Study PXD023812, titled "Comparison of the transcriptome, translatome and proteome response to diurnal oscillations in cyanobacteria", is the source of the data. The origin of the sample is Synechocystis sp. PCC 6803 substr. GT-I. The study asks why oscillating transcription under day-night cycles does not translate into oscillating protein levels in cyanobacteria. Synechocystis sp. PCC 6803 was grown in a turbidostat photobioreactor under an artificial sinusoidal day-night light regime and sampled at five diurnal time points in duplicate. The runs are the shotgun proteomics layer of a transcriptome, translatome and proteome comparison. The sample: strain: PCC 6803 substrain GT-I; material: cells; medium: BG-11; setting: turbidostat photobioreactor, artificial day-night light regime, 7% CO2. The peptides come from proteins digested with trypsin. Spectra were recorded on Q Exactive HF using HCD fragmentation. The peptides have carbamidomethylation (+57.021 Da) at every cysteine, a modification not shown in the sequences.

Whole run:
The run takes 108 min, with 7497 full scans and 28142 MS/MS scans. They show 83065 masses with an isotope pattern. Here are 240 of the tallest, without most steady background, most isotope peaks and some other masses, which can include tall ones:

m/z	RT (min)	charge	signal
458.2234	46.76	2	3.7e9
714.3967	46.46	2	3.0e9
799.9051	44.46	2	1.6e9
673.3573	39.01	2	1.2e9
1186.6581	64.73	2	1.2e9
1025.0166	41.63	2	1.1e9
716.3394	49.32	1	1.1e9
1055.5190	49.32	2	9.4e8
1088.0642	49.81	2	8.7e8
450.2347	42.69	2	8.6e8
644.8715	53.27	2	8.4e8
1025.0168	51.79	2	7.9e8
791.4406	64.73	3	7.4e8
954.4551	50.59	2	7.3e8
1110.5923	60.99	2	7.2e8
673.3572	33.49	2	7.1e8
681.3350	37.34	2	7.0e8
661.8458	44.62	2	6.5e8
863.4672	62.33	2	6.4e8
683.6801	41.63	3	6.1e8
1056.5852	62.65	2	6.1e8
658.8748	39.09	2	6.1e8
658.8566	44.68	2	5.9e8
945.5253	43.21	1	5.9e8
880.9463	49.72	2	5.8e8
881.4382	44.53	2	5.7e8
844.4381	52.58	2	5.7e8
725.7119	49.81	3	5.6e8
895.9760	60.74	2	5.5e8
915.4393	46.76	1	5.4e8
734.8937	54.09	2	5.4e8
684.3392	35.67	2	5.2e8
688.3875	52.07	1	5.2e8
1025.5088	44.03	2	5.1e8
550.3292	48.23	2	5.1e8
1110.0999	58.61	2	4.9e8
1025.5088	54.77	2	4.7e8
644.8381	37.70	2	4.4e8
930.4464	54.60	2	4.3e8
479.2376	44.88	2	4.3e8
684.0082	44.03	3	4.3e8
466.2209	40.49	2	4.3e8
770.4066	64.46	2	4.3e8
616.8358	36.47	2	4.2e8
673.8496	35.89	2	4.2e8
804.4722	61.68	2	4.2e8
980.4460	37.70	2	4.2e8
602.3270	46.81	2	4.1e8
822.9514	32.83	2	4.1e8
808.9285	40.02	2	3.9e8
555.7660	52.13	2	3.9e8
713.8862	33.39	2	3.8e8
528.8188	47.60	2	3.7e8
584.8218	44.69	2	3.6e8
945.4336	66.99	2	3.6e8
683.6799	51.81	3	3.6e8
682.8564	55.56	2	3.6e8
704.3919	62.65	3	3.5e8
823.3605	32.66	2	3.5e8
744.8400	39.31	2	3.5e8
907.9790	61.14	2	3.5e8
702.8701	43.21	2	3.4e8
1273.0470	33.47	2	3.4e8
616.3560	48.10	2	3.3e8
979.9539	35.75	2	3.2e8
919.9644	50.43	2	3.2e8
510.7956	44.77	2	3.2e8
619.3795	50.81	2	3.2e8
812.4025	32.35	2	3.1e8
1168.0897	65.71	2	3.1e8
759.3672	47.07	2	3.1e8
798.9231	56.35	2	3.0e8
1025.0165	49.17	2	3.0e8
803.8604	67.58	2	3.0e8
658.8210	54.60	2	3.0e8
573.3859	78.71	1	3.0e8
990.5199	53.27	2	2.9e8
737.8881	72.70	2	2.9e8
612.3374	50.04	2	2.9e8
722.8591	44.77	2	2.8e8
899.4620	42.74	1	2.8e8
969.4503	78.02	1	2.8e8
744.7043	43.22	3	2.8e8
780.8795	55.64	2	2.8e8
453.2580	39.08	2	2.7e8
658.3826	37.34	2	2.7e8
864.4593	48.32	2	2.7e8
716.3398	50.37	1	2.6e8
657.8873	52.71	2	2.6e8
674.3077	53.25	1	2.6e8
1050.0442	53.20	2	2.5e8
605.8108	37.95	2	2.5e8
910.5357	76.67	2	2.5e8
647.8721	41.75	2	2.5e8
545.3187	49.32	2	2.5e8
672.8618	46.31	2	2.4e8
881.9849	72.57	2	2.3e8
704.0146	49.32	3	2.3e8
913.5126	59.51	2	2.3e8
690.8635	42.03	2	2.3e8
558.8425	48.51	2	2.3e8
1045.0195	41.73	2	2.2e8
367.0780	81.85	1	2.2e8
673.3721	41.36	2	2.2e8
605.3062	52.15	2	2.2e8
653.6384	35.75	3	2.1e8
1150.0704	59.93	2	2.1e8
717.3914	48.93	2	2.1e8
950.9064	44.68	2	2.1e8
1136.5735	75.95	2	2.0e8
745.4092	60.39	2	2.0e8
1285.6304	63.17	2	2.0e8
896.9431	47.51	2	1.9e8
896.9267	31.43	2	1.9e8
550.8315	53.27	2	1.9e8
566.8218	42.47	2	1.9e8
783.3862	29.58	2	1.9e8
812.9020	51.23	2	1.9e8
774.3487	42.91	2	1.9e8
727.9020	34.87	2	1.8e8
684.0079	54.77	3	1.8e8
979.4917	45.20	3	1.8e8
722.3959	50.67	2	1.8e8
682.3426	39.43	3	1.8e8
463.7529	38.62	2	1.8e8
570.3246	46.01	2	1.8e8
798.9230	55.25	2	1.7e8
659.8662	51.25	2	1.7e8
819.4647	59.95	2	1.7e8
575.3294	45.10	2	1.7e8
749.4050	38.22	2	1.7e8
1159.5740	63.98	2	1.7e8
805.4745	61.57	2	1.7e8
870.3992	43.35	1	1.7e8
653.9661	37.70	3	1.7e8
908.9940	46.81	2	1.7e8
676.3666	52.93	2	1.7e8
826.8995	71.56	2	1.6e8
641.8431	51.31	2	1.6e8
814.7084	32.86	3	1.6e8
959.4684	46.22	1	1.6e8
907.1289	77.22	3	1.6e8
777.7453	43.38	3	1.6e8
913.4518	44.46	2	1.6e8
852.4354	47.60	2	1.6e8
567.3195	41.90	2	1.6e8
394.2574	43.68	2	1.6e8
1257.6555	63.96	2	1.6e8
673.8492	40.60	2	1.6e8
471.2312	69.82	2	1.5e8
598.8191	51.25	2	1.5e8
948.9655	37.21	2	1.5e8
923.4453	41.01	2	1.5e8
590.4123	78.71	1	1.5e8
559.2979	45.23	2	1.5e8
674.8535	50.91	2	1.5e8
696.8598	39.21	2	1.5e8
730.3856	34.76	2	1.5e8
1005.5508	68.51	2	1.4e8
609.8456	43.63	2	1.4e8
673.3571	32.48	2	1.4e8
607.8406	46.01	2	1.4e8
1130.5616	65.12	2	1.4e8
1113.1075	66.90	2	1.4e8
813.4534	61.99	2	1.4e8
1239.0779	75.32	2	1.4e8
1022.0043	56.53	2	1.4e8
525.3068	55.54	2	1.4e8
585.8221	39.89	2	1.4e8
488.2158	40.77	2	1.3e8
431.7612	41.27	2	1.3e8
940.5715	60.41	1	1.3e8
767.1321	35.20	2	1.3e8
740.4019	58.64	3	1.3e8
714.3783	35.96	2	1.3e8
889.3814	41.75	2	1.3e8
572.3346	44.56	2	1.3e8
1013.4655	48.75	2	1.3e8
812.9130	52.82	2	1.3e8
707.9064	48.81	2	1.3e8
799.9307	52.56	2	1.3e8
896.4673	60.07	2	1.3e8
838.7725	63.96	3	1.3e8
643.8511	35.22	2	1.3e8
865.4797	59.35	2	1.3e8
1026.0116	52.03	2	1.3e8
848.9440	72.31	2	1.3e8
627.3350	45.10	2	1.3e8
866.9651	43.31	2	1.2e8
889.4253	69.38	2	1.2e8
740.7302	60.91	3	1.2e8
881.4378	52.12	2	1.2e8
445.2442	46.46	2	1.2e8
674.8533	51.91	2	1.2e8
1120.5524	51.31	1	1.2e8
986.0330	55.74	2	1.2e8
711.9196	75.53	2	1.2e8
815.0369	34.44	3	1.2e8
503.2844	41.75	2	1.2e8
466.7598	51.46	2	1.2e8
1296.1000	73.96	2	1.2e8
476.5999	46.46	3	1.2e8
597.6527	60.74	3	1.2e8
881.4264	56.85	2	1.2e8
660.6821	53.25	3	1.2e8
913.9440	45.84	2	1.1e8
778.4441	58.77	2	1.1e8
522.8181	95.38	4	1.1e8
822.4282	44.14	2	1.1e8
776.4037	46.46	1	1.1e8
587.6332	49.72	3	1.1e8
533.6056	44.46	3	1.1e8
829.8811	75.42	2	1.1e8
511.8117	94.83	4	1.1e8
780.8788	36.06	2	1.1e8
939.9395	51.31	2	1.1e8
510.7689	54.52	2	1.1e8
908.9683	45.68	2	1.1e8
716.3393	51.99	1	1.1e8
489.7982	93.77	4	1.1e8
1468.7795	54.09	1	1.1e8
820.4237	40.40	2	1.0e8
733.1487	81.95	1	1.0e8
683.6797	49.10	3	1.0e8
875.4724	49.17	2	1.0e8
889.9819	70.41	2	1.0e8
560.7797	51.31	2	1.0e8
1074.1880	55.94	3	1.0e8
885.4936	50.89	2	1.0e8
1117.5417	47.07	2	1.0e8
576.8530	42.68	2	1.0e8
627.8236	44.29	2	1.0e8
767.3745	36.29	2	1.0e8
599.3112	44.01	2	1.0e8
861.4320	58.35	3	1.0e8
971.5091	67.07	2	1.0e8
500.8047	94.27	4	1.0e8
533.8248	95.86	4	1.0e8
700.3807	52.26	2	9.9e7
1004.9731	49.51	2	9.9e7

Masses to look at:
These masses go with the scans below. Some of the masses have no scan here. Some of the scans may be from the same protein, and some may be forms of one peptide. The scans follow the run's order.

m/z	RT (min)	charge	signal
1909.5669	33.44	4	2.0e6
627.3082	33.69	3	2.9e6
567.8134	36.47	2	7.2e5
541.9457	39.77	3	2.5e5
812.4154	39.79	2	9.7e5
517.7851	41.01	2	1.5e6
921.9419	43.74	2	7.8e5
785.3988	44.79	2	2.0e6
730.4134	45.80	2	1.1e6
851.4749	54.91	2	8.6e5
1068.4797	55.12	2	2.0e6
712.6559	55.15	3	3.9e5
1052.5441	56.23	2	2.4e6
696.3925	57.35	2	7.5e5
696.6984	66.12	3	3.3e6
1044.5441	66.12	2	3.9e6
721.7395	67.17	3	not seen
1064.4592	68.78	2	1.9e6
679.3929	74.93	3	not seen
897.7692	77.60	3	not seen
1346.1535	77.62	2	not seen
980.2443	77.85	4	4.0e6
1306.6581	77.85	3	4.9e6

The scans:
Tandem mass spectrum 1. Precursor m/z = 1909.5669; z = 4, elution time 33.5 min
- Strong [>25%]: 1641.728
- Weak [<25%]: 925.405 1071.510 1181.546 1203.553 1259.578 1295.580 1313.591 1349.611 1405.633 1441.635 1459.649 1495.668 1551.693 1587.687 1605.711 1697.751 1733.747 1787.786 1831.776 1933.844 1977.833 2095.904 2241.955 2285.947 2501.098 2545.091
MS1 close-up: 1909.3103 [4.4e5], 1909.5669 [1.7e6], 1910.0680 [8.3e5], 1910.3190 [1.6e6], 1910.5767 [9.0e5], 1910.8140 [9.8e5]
Identified fragments: -
Candidate: not identified

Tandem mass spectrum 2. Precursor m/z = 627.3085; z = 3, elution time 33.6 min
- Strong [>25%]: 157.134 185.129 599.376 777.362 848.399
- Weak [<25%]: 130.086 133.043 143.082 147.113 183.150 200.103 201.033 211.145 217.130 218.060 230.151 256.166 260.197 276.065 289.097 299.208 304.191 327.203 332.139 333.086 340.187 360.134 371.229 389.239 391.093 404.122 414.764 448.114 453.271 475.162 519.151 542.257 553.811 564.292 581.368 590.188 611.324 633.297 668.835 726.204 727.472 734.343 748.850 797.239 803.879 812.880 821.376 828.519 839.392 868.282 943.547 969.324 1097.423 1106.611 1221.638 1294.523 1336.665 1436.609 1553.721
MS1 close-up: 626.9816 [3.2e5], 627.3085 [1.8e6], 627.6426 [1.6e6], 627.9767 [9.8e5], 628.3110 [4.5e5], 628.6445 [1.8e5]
Identified fragments: y1-NH3 at 130.086; imm(C(cam)) at 133.043; internal AA at 143.082; y1 at 147.113; a2 at 157.134; internal PI-CO at 183.150; b2 at 185.129; internal AAG at 200.103; internal PI at 211.145; internal GC at 218.060; internal TK at 230.151; b3 at 256.166; y2 at 260.197; internal CD at 276.065; internal AGC at 289.097; a4 at 299.208; b4 at 327.203; internal GCD at 333.086; internal PIE at 340.187; internal AAGC at 360.134; y3-H2O at 371.229; y3 at 389.239; internal CDD at 391.093; internal AGCD at 404.122; y7++ at 414.764; internal GCDD at 448.114; internal PIEI at 453.271; y14+++ at 542.257; y9++ at 553.811; y5-H2O at 581.368; y5 at 599.376; y10++ at 611.324; y11++ at 668.835; y6 at 727.472; y12++ at 748.850; y13++ at 777.362; y14-H2O++ at 803.879; y14++ at 812.880; y7 at 828.519; y15-H2O++ at 839.392; y15++ at 848.399; y8 at 943.547; y9 at 1106.611; y10 at 1221.638; y11 at 1336.665; y13 at 1553.721
Candidate: AIAAGCDDYDTKPIEIK - firm
Protein: CheY subfamily (slr1982, P74138)

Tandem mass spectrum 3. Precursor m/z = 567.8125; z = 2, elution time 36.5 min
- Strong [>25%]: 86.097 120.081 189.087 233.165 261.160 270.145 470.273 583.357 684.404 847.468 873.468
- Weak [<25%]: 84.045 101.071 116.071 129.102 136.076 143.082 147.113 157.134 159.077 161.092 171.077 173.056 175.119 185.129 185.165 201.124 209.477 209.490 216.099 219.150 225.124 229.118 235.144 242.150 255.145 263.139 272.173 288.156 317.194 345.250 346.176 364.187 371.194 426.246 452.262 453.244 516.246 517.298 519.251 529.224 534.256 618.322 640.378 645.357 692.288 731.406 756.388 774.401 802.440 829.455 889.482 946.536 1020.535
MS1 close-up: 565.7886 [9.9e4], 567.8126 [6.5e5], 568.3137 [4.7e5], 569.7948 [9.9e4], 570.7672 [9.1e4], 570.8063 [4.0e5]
Identified fragments: imm(L/I) at 86.097; imm(Y) at 136.076; a2 at 161.092; b2-H2O at 171.077; y1 at 175.119; b2 at 189.087; internal TV at 201.124; internal VY-CO at 235.144; y2-NH3 at 255.145; internal VY at 263.139; b3-H2O at 270.145; y2 at 272.173; b3 at 288.156; internal TVY-H2O at 346.176; internal TVY at 364.187; y4-H2O at 452.262; y4-NH3 at 453.244; y4 at 470.273; b5-H2O at 534.256; y5 at 583.357; y6 at 684.404; y7-H2O at 829.455; y7 at 847.468; y8 at 946.536
Candidate: STVYTIPTPR - firm
Protein: Slr1508 protein (slr1508, P73948)
Another precursor seems to contribute: LFVEQGDVVK (2+), giving y1 at 147.113; b2 at 261.160; y3 at 345.250; y5 at 517.298; y6 at 645.357; y7 at 774.401; y8 at 873.468; y9 at 1020.535

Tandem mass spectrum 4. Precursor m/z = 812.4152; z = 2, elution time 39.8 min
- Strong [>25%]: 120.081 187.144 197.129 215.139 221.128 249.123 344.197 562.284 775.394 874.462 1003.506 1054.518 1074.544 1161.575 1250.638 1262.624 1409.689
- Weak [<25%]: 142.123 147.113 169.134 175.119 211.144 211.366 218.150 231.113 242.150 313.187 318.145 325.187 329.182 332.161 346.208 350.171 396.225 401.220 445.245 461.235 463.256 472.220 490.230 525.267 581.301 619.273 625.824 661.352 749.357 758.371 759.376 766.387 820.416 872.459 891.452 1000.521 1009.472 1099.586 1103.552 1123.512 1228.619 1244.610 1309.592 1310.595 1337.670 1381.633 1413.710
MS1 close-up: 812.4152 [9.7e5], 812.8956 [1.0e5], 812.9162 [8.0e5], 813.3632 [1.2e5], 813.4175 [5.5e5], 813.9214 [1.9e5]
Identified fragments: imm(F) at 120.081; y1 at 147.113; a2 at 187.144; b2-H2O at 197.129; b2 at 215.139; y2 at 218.150; internal TF-CO at 221.128; internal TF-H2O at 231.113; internal TF at 249.123; y3-NH3 at 329.182; internal TFT-H2O at 332.161; b3-H2O at 344.197; y3 at 346.208; internal TFT at 350.171; b4-H2O at 445.245; y4 at 461.235; b4 at 463.256; y5 at 562.284; y6 at 661.352; y7-NH3 at 758.371; y7 at 775.394; y8 at 874.462; y9 at 1003.506; y10 at 1074.544; y11 at 1161.575; y12-H2O at 1244.610; y12 at 1262.624; y13 at 1409.689
Candidate: ITFTSAEVNVTDQAK - firm
Protein: Uncharacterized protein sll0036 (sll0036, Q55452)
Another precursor seems to contribute: GAIAWNDQGQTTFGR (2+), giving y1 at 175.119; b3 at 242.150; b4 at 313.187; y5 at 581.301; y7 at 766.387; y9 at 1009.472; y10 at 1123.512; y11 at 1309.592

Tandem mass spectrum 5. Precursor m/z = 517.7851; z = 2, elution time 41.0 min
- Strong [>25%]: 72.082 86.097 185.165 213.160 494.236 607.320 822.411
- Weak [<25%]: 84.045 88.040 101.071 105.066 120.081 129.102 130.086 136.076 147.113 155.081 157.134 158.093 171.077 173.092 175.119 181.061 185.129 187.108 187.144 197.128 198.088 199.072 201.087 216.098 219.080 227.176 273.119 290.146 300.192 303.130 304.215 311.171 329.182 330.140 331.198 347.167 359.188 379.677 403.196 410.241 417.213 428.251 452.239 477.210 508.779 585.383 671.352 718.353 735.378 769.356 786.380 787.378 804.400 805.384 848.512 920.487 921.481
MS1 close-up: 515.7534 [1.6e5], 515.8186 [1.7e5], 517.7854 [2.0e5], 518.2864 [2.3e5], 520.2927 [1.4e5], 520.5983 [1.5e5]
Identified fragments: imm(V) at 72.082; imm(Q-NH3) at 84.045; imm(L/I) at 86.097; imm(D) at 88.040; imm(Q) at 101.071; imm(F) at 120.081; y1-NH3 at 158.093; y1 at 175.119; a2 at 185.165; internal VS at 187.108; internal SQ-H2O at 198.088; b2 at 213.160; internal SQ at 216.098; y2-NH3 at 273.119; y2 at 290.146; b3 at 300.192; internal SQL-H2O at 311.171; internal SQL at 329.182; y3-NH3 at 330.140; y3 at 347.167; y6-H2O++ at 359.188; y7-NH3++ at 403.196; b4-H2O at 410.241; b4 at 428.251; y8-H2O++ at 452.239; y4-NH3 at 477.210; y4 at 494.236; p-H2O++ at 508.779; y5 at 607.320; y6-NH3 at 718.353; y6 at 735.378; y7-H2O at 804.400; y7-NH3 at 805.384; y7 at 822.411; y8 at 921.481
Candidate: LVSQLFGDR - firm
Protein: Putative pyruvate-flavodoxin oxidoreductase (nifJ, P52965)

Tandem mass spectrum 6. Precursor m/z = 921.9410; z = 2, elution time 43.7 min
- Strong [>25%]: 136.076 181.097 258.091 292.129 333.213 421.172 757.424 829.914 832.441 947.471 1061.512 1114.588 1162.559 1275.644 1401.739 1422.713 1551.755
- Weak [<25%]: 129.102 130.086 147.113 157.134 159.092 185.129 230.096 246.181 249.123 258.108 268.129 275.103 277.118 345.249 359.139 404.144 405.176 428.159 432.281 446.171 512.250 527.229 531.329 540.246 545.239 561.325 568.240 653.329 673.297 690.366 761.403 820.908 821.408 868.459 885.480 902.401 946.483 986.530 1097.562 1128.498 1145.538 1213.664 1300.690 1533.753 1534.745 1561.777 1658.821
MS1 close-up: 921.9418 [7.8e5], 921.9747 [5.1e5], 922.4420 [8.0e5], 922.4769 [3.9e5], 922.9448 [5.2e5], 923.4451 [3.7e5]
Identified fragments: -
Candidate: no peptide assigned

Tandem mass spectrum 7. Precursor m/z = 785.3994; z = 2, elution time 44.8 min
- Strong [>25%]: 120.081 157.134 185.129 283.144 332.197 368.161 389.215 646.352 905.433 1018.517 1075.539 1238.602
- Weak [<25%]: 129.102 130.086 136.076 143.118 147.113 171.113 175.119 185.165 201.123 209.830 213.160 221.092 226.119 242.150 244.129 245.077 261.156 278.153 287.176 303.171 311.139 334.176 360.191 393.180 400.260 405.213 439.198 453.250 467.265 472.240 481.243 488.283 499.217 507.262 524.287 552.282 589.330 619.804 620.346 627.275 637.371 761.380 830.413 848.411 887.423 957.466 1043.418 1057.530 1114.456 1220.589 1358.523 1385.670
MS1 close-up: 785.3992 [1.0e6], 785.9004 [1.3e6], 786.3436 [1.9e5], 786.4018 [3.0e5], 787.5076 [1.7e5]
Identified fragments: imm(F) at 120.081; y1-H2O at 129.102; y1-NH3 at 130.086; imm(Y) at 136.076; internal GL-CO at 143.118; y1 at 147.113; a2 at 157.134; internal GL at 171.113; b2 at 185.129; internal TV at 201.123; internal YG at 221.092; y2-NH3 at 244.129; y2 at 261.156; internal FY-CO at 283.144; internal FY at 311.139; b3 at 332.197; internal YGL at 334.176; internal FYG at 368.161; y4 at 389.215; internal IFYG at 481.243; y5 at 488.283; a5 at 524.287; b5 at 552.282; y6 at 589.330; y13++ at 619.804; y7 at 646.352; y8 at 761.380; y9 at 848.411; y10-H2O at 887.423; y10 at 905.433; y11 at 1018.517; y12-H2O at 1057.530; y12 at 1075.539; b13-H2O at 1220.589; b13 at 1238.602; y14 at 1385.670
Candidate: AIFYGLGSDGTVGANK - firm
Protein: Putative pyruvate-flavodoxin oxidoreductase (nifJ, P52965)

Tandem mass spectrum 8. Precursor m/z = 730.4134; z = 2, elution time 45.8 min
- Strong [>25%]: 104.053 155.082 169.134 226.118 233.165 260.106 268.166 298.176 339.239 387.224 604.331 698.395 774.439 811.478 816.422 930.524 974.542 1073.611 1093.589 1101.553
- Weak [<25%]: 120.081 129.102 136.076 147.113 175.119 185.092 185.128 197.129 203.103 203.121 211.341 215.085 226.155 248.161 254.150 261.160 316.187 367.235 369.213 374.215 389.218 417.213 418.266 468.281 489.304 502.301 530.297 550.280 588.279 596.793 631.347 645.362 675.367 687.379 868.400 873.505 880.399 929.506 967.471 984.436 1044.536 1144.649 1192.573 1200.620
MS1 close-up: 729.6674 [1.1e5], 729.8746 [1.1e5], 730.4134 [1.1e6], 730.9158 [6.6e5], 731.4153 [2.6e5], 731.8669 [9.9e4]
Identified fragments: imm(Y) at 136.076; y1 at 175.119; b2-H2O at 185.092; b2 at 203.103; b3-H2O at 298.176; b3 at 316.187; b4-H2O at 369.213; b4 at 387.224; b5-H2O at 468.281; b6-H2O at 631.347; y6 at 698.395; y7 at 811.478; y8 at 974.542; y9 at 1073.611; y10 at 1144.649
Candidate: TTLAVYIPQQGIR - good
Protein: Slr0439 protein (slr0439, Q55127)
Another precursor seems to contribute: GAMVGDLEALEAQR (2+), giving b3 at 260.106; y3 at 374.215; y6 at 687.379; y7 at 816.422; y8 at 929.506; y9 at 1044.536; y10 at 1101.553; y11 at 1200.620

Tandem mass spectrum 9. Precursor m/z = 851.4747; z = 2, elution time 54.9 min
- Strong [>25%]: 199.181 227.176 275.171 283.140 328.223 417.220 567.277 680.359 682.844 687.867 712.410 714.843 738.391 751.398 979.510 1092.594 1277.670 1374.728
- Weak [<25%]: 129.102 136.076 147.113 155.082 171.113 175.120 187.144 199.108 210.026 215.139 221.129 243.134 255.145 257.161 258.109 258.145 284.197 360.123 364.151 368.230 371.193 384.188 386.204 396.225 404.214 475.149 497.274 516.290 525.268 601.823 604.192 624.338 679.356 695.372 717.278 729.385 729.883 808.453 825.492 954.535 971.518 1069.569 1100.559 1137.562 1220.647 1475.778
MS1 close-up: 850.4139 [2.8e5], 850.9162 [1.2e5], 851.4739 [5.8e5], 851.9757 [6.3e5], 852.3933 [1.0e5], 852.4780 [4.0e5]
Identified fragments: y1-H2O at 129.102; imm(Y) at 136.076; y1 at 147.113; internal PG at 155.082; internal VA at 171.113; internal IT-CO at 187.144; internal TP at 199.108; a2 at 199.181; internal IT at 215.139; b2 at 227.176; internal LE at 243.134; y2-H2O at 257.161; internal EQ at 258.109; y2-NH3 at 258.145; y2 at 275.171; internal PGQ at 283.140; internal VAL at 284.197; b3 at 328.223; internal QLE at 371.193; internal TPGQ at 384.188; y3-H2O at 386.204; internal PGQL at 396.225; y3 at 404.214; y7-NH3++ at 417.220; internal PGQLE at 525.268; y4 at 567.277; y10-H2O++ at 601.823; internal PGQLEV at 624.338; y12-NH3++ at 679.356; y5 at 680.359; y12++ at 687.867; y13-H2O++ at 729.385; y13-NH3++ at 729.883; y13++ at 738.391; y6 at 751.398; y8 at 979.510; y9 at 1092.594; y10 at 1220.647; y11 at 1277.670; y12 at 1374.728; y13 at 1475.778
Candidate: LITPGQLEVALYEQK - firm
Protein: Sll0547 protein (sll0547, Q55396)

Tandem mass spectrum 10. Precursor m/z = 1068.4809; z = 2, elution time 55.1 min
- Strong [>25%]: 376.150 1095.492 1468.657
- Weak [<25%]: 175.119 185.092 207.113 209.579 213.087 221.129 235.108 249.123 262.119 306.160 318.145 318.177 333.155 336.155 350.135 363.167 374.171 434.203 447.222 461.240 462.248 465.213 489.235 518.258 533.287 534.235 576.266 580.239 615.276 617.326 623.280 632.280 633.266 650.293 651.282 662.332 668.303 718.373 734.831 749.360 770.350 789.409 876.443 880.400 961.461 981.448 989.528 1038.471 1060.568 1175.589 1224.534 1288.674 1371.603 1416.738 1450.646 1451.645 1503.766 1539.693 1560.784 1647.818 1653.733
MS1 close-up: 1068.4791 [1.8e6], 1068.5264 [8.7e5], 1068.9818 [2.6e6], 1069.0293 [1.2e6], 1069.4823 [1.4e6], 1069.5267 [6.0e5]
Identified fragments: y1 at 175.119; a2 at 207.113; internal FT-CO at 221.129; b2 at 235.108; internal FT at 249.123; internal FN at 262.119; y2 at 306.160; b3-H2O at 318.145; internal FNA at 333.155; b3 at 336.155; internal TFN at 363.167; internal PFE at 374.171; internal TFNA at 434.203; y4 at 462.248; b4-H2O at 465.213; y5 at 533.287; b5-NH3 at 580.239; b6-H2O at 650.293; b6-NH3 at 651.282; y6 at 662.332; b6 at 668.303; y14++ at 734.831; y7 at 749.360; y15++ at 770.350; y8 at 880.400; y9 at 981.448; y10 at 1038.471; y11 at 1095.492; y12 at 1224.534; y13 at 1371.603; y14-H2O at 1450.646; y14-H2O 13C at 1451.645; y14 at 1468.657; y15 at 1539.693; y16 at 1653.733
Candidate: SFTFNAPFEGGTMSEAGVMR - firm
Protein: Slr7012 protein (slr7012, Q6ZEI6)

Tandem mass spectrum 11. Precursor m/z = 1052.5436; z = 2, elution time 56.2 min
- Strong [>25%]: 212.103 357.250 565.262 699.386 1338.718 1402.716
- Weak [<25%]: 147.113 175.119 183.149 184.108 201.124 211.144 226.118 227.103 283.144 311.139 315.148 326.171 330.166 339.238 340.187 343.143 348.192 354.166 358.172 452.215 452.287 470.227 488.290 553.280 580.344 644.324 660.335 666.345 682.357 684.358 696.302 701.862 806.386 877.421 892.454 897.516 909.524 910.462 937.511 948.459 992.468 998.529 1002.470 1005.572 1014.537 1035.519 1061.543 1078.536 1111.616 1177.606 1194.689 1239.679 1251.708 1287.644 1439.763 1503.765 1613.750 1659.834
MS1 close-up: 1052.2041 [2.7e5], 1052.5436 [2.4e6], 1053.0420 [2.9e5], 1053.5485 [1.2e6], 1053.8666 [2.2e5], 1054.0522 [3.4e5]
Identified fragments: y1 at 175.119; b5-H2O at 470.227; y10-H2O++ at 644.324; b7-H2O at 684.358; y11++ at 701.862; y7 at 892.454; y8-CH4SO at 1014.537; y8 at 1078.536; y9 at 1177.606; y10-H2O at 1287.644; y11-CH4SO at 1338.718; y11 at 1402.716; y12-CH4SO at 1439.763; y12 at 1503.765
Candidate: ASISELTPQVWEIM(ox)QTVR - good
Protein: Sll1830 protein (sll1830, P73120)

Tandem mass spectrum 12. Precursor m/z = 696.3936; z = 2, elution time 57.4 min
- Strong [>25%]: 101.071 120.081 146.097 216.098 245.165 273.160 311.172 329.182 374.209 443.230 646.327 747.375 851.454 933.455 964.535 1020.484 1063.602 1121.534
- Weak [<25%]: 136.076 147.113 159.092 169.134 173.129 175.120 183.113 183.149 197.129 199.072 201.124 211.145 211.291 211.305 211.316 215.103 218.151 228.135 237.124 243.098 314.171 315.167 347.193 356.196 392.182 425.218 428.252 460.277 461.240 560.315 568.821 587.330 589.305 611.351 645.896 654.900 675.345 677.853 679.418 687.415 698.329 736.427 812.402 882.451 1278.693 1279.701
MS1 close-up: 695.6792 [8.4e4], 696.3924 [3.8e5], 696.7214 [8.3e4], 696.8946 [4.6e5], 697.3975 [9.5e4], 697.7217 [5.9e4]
Identified fragments: imm(Q) at 101.071; imm(Y) at 136.076; y1 at 147.113; a2 at 173.129; b2-H2O at 183.113; b2 at 201.124; y2 at 218.151; b3-H2O at 311.172; internal LEA at 314.171; internal SQV at 315.167; b3 at 329.182; y3 at 347.193; internal IDY at 392.182; b4 at 428.252; y4 at 460.277; y10-H2O++ at 587.330; y6 at 736.427; y7 at 851.454; y8 at 964.535; y9 at 1063.602; y11 at 1278.693
Candidate: ISQVIDYLLEAK - firm
Protein: Slr1474 protein (slr1474, P74160)

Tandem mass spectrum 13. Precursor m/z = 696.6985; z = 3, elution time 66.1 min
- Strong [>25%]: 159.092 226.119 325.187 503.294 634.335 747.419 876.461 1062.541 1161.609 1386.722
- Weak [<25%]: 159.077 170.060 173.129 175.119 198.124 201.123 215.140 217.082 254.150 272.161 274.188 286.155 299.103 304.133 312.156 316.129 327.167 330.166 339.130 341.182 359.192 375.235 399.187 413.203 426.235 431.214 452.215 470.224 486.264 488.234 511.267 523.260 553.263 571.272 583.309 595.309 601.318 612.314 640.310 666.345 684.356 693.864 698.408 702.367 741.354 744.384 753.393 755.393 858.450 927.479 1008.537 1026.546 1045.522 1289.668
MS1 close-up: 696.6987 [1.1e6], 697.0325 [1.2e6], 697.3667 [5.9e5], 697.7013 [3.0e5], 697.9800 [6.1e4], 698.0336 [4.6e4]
Against scan 11, this peptide measures about 16.00 Da lighter. Recurring here: that scan's y1. Shifted by that mass, divided by the ion's charge: scan 11's y7 to 876.461, y8 to 1062.541, y9 to 1161.609, y11 to 1386.722, y11++ to 693.864.
Identified fragments: b2 at 159.077; imm(W) at 159.092; internal SI-CO at 173.129; y1 at 175.119; internal PQ-CO at 198.124; internal SI at 201.123; internal LT at 215.140; internal SE at 217.082; internal PQ at 226.119; b3-H2O at 254.150; b3 at 272.161; y2 at 274.188; internal VW at 286.155; internal ISE-H2O at 312.156; internal WE at 316.129; internal PQV at 325.187; internal TPQ at 327.167; internal ISE at 330.166; b4-H2O at 341.182; b4 at 359.192; y3 at 375.235; internal TPQV at 426.235; internal SELT at 431.214; b5-H2O at 470.224; y4-NH3 at 486.264; b5 at 488.234; y4 at 503.294; internal PQVW at 511.267; y8-NH3++ at 523.260; b6-H2O at 583.309; b6 at 601.318; y5 at 634.335; internal PQVWE at 640.310; b7-H2O at 684.356; y11++ at 693.864; b7 at 702.367; y12++ at 744.384; y6 at 747.419; internal PQVWEI at 753.393; y7-H2O at 858.450; y7 at 876.461; b9 at 927.479; b10-H2O at 1008.537; b10 at 1026.546; y8-NH3 at 1045.522; y8 at 1062.541; y9 at 1161.609; y10 at 1289.668; y11 at 1386.722
Candidate: ASISELTPQVWEIMQTVR - firm
Protein: Sll1830 protein (sll1830, P73120)

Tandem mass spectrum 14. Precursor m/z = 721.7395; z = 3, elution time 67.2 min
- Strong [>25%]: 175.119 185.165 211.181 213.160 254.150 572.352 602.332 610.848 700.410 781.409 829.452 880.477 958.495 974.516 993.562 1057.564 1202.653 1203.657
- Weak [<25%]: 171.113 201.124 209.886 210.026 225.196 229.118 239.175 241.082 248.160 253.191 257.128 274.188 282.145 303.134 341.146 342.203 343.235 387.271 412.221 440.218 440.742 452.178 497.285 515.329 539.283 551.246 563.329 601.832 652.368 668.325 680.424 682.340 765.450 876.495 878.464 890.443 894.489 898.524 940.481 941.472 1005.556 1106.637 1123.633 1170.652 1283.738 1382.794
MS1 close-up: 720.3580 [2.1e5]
Identified fragments: y1 at 175.119; a2 at 185.165; internal VE-CO at 201.124; b2 at 213.160; internal VE at 229.118; y2 at 274.188; internal PQD at 341.146; b3 at 342.203; y3 at 387.271; internal PQDV at 440.218; y4 at 515.329; internal PQDVV at 539.283; y5 at 572.352; internal PQDVVL at 652.368; b6 at 682.340; y6 at 700.410; b7 at 781.409; y7 at 829.452; b8 at 880.477; y8-H2O at 940.481; y8-NH3 at 941.472; y8 at 958.495; b9 at 993.562; y9 at 1057.564; b10 at 1106.637; y10 at 1170.652; y11 at 1283.738; y12 at 1382.794
Candidate: IVEPQDVVLLVEEQGQLVR - firm
Protein: Slr0914 protein (slr0914, Q55378)

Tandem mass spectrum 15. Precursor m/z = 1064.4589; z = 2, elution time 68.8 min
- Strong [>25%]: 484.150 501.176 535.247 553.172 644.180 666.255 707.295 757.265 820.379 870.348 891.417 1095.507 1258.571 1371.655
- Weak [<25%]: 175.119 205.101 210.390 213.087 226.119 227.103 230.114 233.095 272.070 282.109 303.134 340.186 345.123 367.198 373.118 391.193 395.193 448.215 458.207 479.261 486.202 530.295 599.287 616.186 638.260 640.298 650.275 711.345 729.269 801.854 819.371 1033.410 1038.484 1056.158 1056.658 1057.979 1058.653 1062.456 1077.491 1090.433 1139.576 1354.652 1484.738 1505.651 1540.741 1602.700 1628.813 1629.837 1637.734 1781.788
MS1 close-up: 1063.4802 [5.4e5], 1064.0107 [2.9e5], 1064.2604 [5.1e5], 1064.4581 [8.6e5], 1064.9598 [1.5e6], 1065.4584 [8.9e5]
Identified fragments: y1 at 175.119; internal PD at 213.087; b2 at 272.070; internal CPD at 373.118; y3 at 391.193; y4 at 448.215; b4 at 484.150; internal PDCI at 486.202; y5 at 535.247; internal PDCIL at 599.287; a5 at 616.186; b5 at 644.180; y6 at 650.275; y7 at 707.295; a6 at 729.269; b6 at 757.265; y8 at 820.379; b7 at 870.348; y9 at 891.417; b8 at 1033.410; y10 at 1038.484; y11-H2O at 1077.491; b9 at 1090.433; y11 at 1095.507; y12 at 1258.571; y13 at 1371.655; y14 at 1484.738
Candidate: (pyro)-QCPDCILYGFAIGDSGSER - firm
Protein: Slr7012 protein (slr7012, Q6ZEI6)

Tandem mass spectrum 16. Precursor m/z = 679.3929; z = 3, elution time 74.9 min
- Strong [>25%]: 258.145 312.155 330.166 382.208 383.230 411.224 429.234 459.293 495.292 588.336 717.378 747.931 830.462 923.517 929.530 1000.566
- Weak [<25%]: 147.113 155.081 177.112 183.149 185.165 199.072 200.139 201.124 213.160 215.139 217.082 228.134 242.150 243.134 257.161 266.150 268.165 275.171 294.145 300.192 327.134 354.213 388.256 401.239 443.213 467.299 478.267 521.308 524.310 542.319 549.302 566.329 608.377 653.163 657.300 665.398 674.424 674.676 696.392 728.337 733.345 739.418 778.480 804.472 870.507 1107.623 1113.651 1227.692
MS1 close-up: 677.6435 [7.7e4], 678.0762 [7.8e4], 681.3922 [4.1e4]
Identified fragments: y1 at 147.113; internal PG at 155.081; internal LV-CO at 185.165; b2-H2O at 199.072; internal LN-CO at 200.139; internal SL at 201.124; internal LV at 213.160; internal LE-CO at 215.139; b2 at 217.082; internal LN at 228.134; internal LQ at 242.150; internal LE at 243.134; y2-H2O at 257.161; y2-NH3 at 258.145; internal LPG at 268.165; y2 at 275.171; internal SLV at 300.192; b3-H2O at 312.155; b3 at 330.166; internal PGLN at 382.208; y3 at 388.256; a4 at 401.239; b4-H2O at 411.224; b4 at 429.234; internal LEEA at 443.213; y4 at 459.293; internal PGLNL at 495.292; b5-H2O at 524.310; b5 at 542.319; internal PGLNLA at 566.329; y5 at 588.336; b7 at 696.392; y6 at 717.378; y14-NH3++ at 739.418; y14++ at 747.931; y15++ at 804.472; y7 at 830.462; b9 at 923.517; y8 at 929.530; y9 at 1000.566; y10 at 1113.651; y11 at 1227.692
Candidate: ESLVLPGLNLAVLEEALQK - firm
Protein: Sll1222 protein (sll1222, P74023)

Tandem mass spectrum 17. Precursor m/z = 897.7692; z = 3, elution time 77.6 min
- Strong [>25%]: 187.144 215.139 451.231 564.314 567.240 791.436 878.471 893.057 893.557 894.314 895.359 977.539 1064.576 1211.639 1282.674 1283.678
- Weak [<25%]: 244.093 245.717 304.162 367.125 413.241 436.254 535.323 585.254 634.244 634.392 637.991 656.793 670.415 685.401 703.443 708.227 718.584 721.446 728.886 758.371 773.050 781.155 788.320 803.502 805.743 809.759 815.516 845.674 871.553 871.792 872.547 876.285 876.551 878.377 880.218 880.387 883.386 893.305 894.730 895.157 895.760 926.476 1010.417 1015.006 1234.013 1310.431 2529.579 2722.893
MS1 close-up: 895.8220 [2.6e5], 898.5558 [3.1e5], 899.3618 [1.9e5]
Identified fragments: a2 at 187.144; b2 at 215.139; internal EN at 244.093; y2 at 304.162; y3 at 451.231; y4 at 564.314; b7-H2O at 758.371; y6 at 791.436; y7 at 878.471; y8 at 977.539; y17++ at 1015.006; y9 at 1064.576; y10 at 1211.639; y11 at 1282.674; y11 13C at 1283.678
Candidate: TLADFDLFENNEAFSVSNLLFER - firm
Protein: Acetyl-CoA acetyltransferase (phaA, P73825)

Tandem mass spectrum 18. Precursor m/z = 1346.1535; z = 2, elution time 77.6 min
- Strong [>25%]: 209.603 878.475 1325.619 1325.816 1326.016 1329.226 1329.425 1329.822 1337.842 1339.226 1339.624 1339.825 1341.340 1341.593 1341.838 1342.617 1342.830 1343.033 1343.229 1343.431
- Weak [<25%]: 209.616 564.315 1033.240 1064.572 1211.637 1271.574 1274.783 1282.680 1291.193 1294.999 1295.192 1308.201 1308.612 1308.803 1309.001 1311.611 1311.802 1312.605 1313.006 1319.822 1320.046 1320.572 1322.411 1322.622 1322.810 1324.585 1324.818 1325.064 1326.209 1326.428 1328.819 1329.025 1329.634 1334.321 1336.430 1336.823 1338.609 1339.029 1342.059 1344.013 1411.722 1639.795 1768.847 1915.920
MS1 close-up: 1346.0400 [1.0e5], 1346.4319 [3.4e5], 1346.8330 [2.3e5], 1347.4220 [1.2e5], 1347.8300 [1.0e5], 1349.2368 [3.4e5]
The same neutral mass as scan 17, in a different charge state and at about the same time. Recurring here: scan 17's y4, y7, y9, y10 and y11.
Identified fragments: y4 at 564.315; y7 at 878.475; y9 at 1064.572; y10 at 1211.637; y11 at 1282.680; y12 at 1411.722; y14 at 1639.795; y15 at 1768.847; y16 at 1915.920
Candidate: TLADFDLFENNEAFSVSNLLFER - good
Protein: Acetyl-CoA acetyltransferase (phaA, P73825)

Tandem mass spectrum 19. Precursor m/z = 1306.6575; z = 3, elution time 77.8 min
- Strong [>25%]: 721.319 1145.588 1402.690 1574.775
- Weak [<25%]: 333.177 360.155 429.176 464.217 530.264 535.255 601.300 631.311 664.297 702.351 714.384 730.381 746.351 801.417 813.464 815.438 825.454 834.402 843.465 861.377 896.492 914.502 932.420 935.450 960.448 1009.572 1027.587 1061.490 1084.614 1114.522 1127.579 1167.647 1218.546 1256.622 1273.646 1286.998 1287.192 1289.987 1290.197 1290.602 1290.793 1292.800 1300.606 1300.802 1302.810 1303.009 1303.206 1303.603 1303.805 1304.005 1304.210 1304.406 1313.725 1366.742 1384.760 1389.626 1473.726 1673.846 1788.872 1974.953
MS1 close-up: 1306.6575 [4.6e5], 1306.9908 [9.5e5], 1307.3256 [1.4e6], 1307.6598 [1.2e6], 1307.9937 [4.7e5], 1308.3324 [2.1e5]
Identified fragments: y3 at 333.177; internal PDF at 360.155; y4 at 464.217; internal PSTML at 530.264; y5 at 535.255; internal PSTMLA at 601.300; y6 at 664.297; y7 at 721.319; b7 at 730.381; internal PDFSLW at 746.351; b8-H2O at 825.454; y8 at 834.402; b8 at 843.465; b9-H2O at 896.492; b9 at 914.502; y9 at 935.450; b10-H2O at 1009.572; b10 at 1027.587; b11 at 1084.614; y11-H2O at 1127.579; y11 at 1145.588; b12-H2O at 1167.647; y12-NH3 at 1256.622; y12 at 1273.646; b13 at 1313.725; b14-H2O at 1366.742; b14 at 1384.760; y13 at 1402.690; y14 at 1473.726; y15 at 1574.775; y16 at 1673.846; y17 at 1788.872; y18 at 1974.953
Candidate: VLTPSTMLALGTQAPDFSLWDVTAEQPLTLGEAMGEK - firm
Protein: Sll1289 protein (sll1289, P73178)

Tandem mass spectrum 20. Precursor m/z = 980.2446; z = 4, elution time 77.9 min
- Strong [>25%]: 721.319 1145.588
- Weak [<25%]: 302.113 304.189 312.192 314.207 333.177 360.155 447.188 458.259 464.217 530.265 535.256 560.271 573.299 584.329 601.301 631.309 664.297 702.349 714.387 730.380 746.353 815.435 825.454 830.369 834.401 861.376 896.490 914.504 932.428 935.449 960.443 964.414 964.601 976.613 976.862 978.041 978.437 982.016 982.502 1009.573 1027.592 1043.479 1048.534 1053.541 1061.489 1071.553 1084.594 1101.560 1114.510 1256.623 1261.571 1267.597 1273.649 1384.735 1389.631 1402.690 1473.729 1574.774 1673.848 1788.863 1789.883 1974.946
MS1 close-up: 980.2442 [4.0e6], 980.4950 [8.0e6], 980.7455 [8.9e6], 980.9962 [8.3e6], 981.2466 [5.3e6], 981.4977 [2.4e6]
The same neutral mass as scan 19, at another charge and at about the same time. Recurring here: that scan's y11, y12, y13, y14, y15, y16, y17 and y18.
Identified fragments: internal WD at 302.113; internal LTP at 312.192; b3 at 314.207; y3 at 333.177; internal PDF at 360.155; y4-NH3 at 447.188; y4 at 464.217; internal PSTML at 530.265; y5 at 535.256; internal PDFSL at 560.271; y11++ at 573.299; internal PSTMLA at 601.301; y6 at 664.297; y7 at 721.319; b7 at 730.380; internal PDFSLW at 746.353; b8-H2O at 825.454; y8 at 834.401; b9-H2O at 896.490; b9 at 914.504; y9 at 935.449; b10-H2O at 1009.573; b10 at 1027.592; y10 at 1048.534; y11 at 1145.588; y12-NH3 at 1256.623; y23++ at 1267.597; y12 at 1273.649; b14 at 1384.735; y13 at 1402.690; y14 at 1473.729; y15 at 1574.774; y16 at 1673.848; y17 at 1788.863; y18 at 1974.946
Candidate: VLTPSTMLALGTQAPDFSLWDVTAEQPLTLGEAMGEK - firm
Protein: Sll1289 protein (sll1289, P73178)

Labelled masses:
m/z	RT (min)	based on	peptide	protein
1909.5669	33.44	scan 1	unknown	-
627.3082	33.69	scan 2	AIAAGCDDYDTKPIEIK	CheY subfamily (P74138)
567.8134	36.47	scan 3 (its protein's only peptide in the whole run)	STVYTIPTPR	Slr1508 protein (P73948) (rests on one peptide)
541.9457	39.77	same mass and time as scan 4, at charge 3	ITFTSAEVNVTDQAK	sll0036
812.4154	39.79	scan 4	ITFTSAEVNVTDQAK	sll0036
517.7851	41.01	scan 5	LVSQLFGDR	nifJ
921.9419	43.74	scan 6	unknown	-
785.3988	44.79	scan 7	AIFYGLGSDGTVGANK	nifJ
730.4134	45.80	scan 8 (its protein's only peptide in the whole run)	TTLAVYIPQQGIR	Slr0439 protein (Q55127) (rests on one peptide)
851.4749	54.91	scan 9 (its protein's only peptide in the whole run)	LITPGQLEVALYEQK	Sll0547 protein (Q55396) (rests on one peptide)
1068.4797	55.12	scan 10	SFTFNAPFEGGTMSEAGVMR	Slr7012 protein (Q6ZEI6)
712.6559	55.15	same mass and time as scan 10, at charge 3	SFTFNAPFEGGTMSEAGVMR	Slr7012 protein (Q6ZEI6)
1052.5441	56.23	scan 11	ASISELTPQVWEIM(ox)QTVR	Sll1830 protein (P73120)
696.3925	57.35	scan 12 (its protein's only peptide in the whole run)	ISQVIDYLLEAK	Slr1474 protein (P74160) (rests on one peptide)
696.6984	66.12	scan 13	ASISELTPQVWEIMQTVR	Sll1830 protein (P73120)
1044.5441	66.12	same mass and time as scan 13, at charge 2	ASISELTPQVWEIMQTVR	Sll1830 protein (P73120)
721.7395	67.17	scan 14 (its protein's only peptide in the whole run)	IVEPQDVVLLVEEQGQLVR	Slr0914 protein (Q55378) (rests on one peptide)
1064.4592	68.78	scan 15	(pyro)-QCPDCILYGFAIGDSGSER	Slr7012 protein (Q6ZEI6)
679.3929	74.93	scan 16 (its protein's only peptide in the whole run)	ESLVLPGLNLAVLEEALQK	Sll1222 protein (P74023) (rests on one peptide)
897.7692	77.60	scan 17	TLADFDLFENNEAFSVSNLLFER	phaA
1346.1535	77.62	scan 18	TLADFDLFENNEAFSVSNLLFER	phaA
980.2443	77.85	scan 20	VLTPSTMLALGTQAPDFSLWDVTAEQPLTLGEAMGEK	Sll1289 protein (P73178)
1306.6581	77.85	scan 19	VLTPSTMLALGTQAPDFSLWDVTAEQPLTLGEAMGEK	Sll1289 protein (P73178)

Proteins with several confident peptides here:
- Scans 5 and 7: 2 peptides of Putative pyruvate-flavodoxin oxidoreductase (nifJ, P52965). These scans cover residues 420-435 and 831-839 of its 1199 residues.
- Scans 10 and 15: 2 peptides of Slr7012 protein (slr7012, Q6ZEI6). These scans cover residues 106-124 and 144-163 of its 329 residues.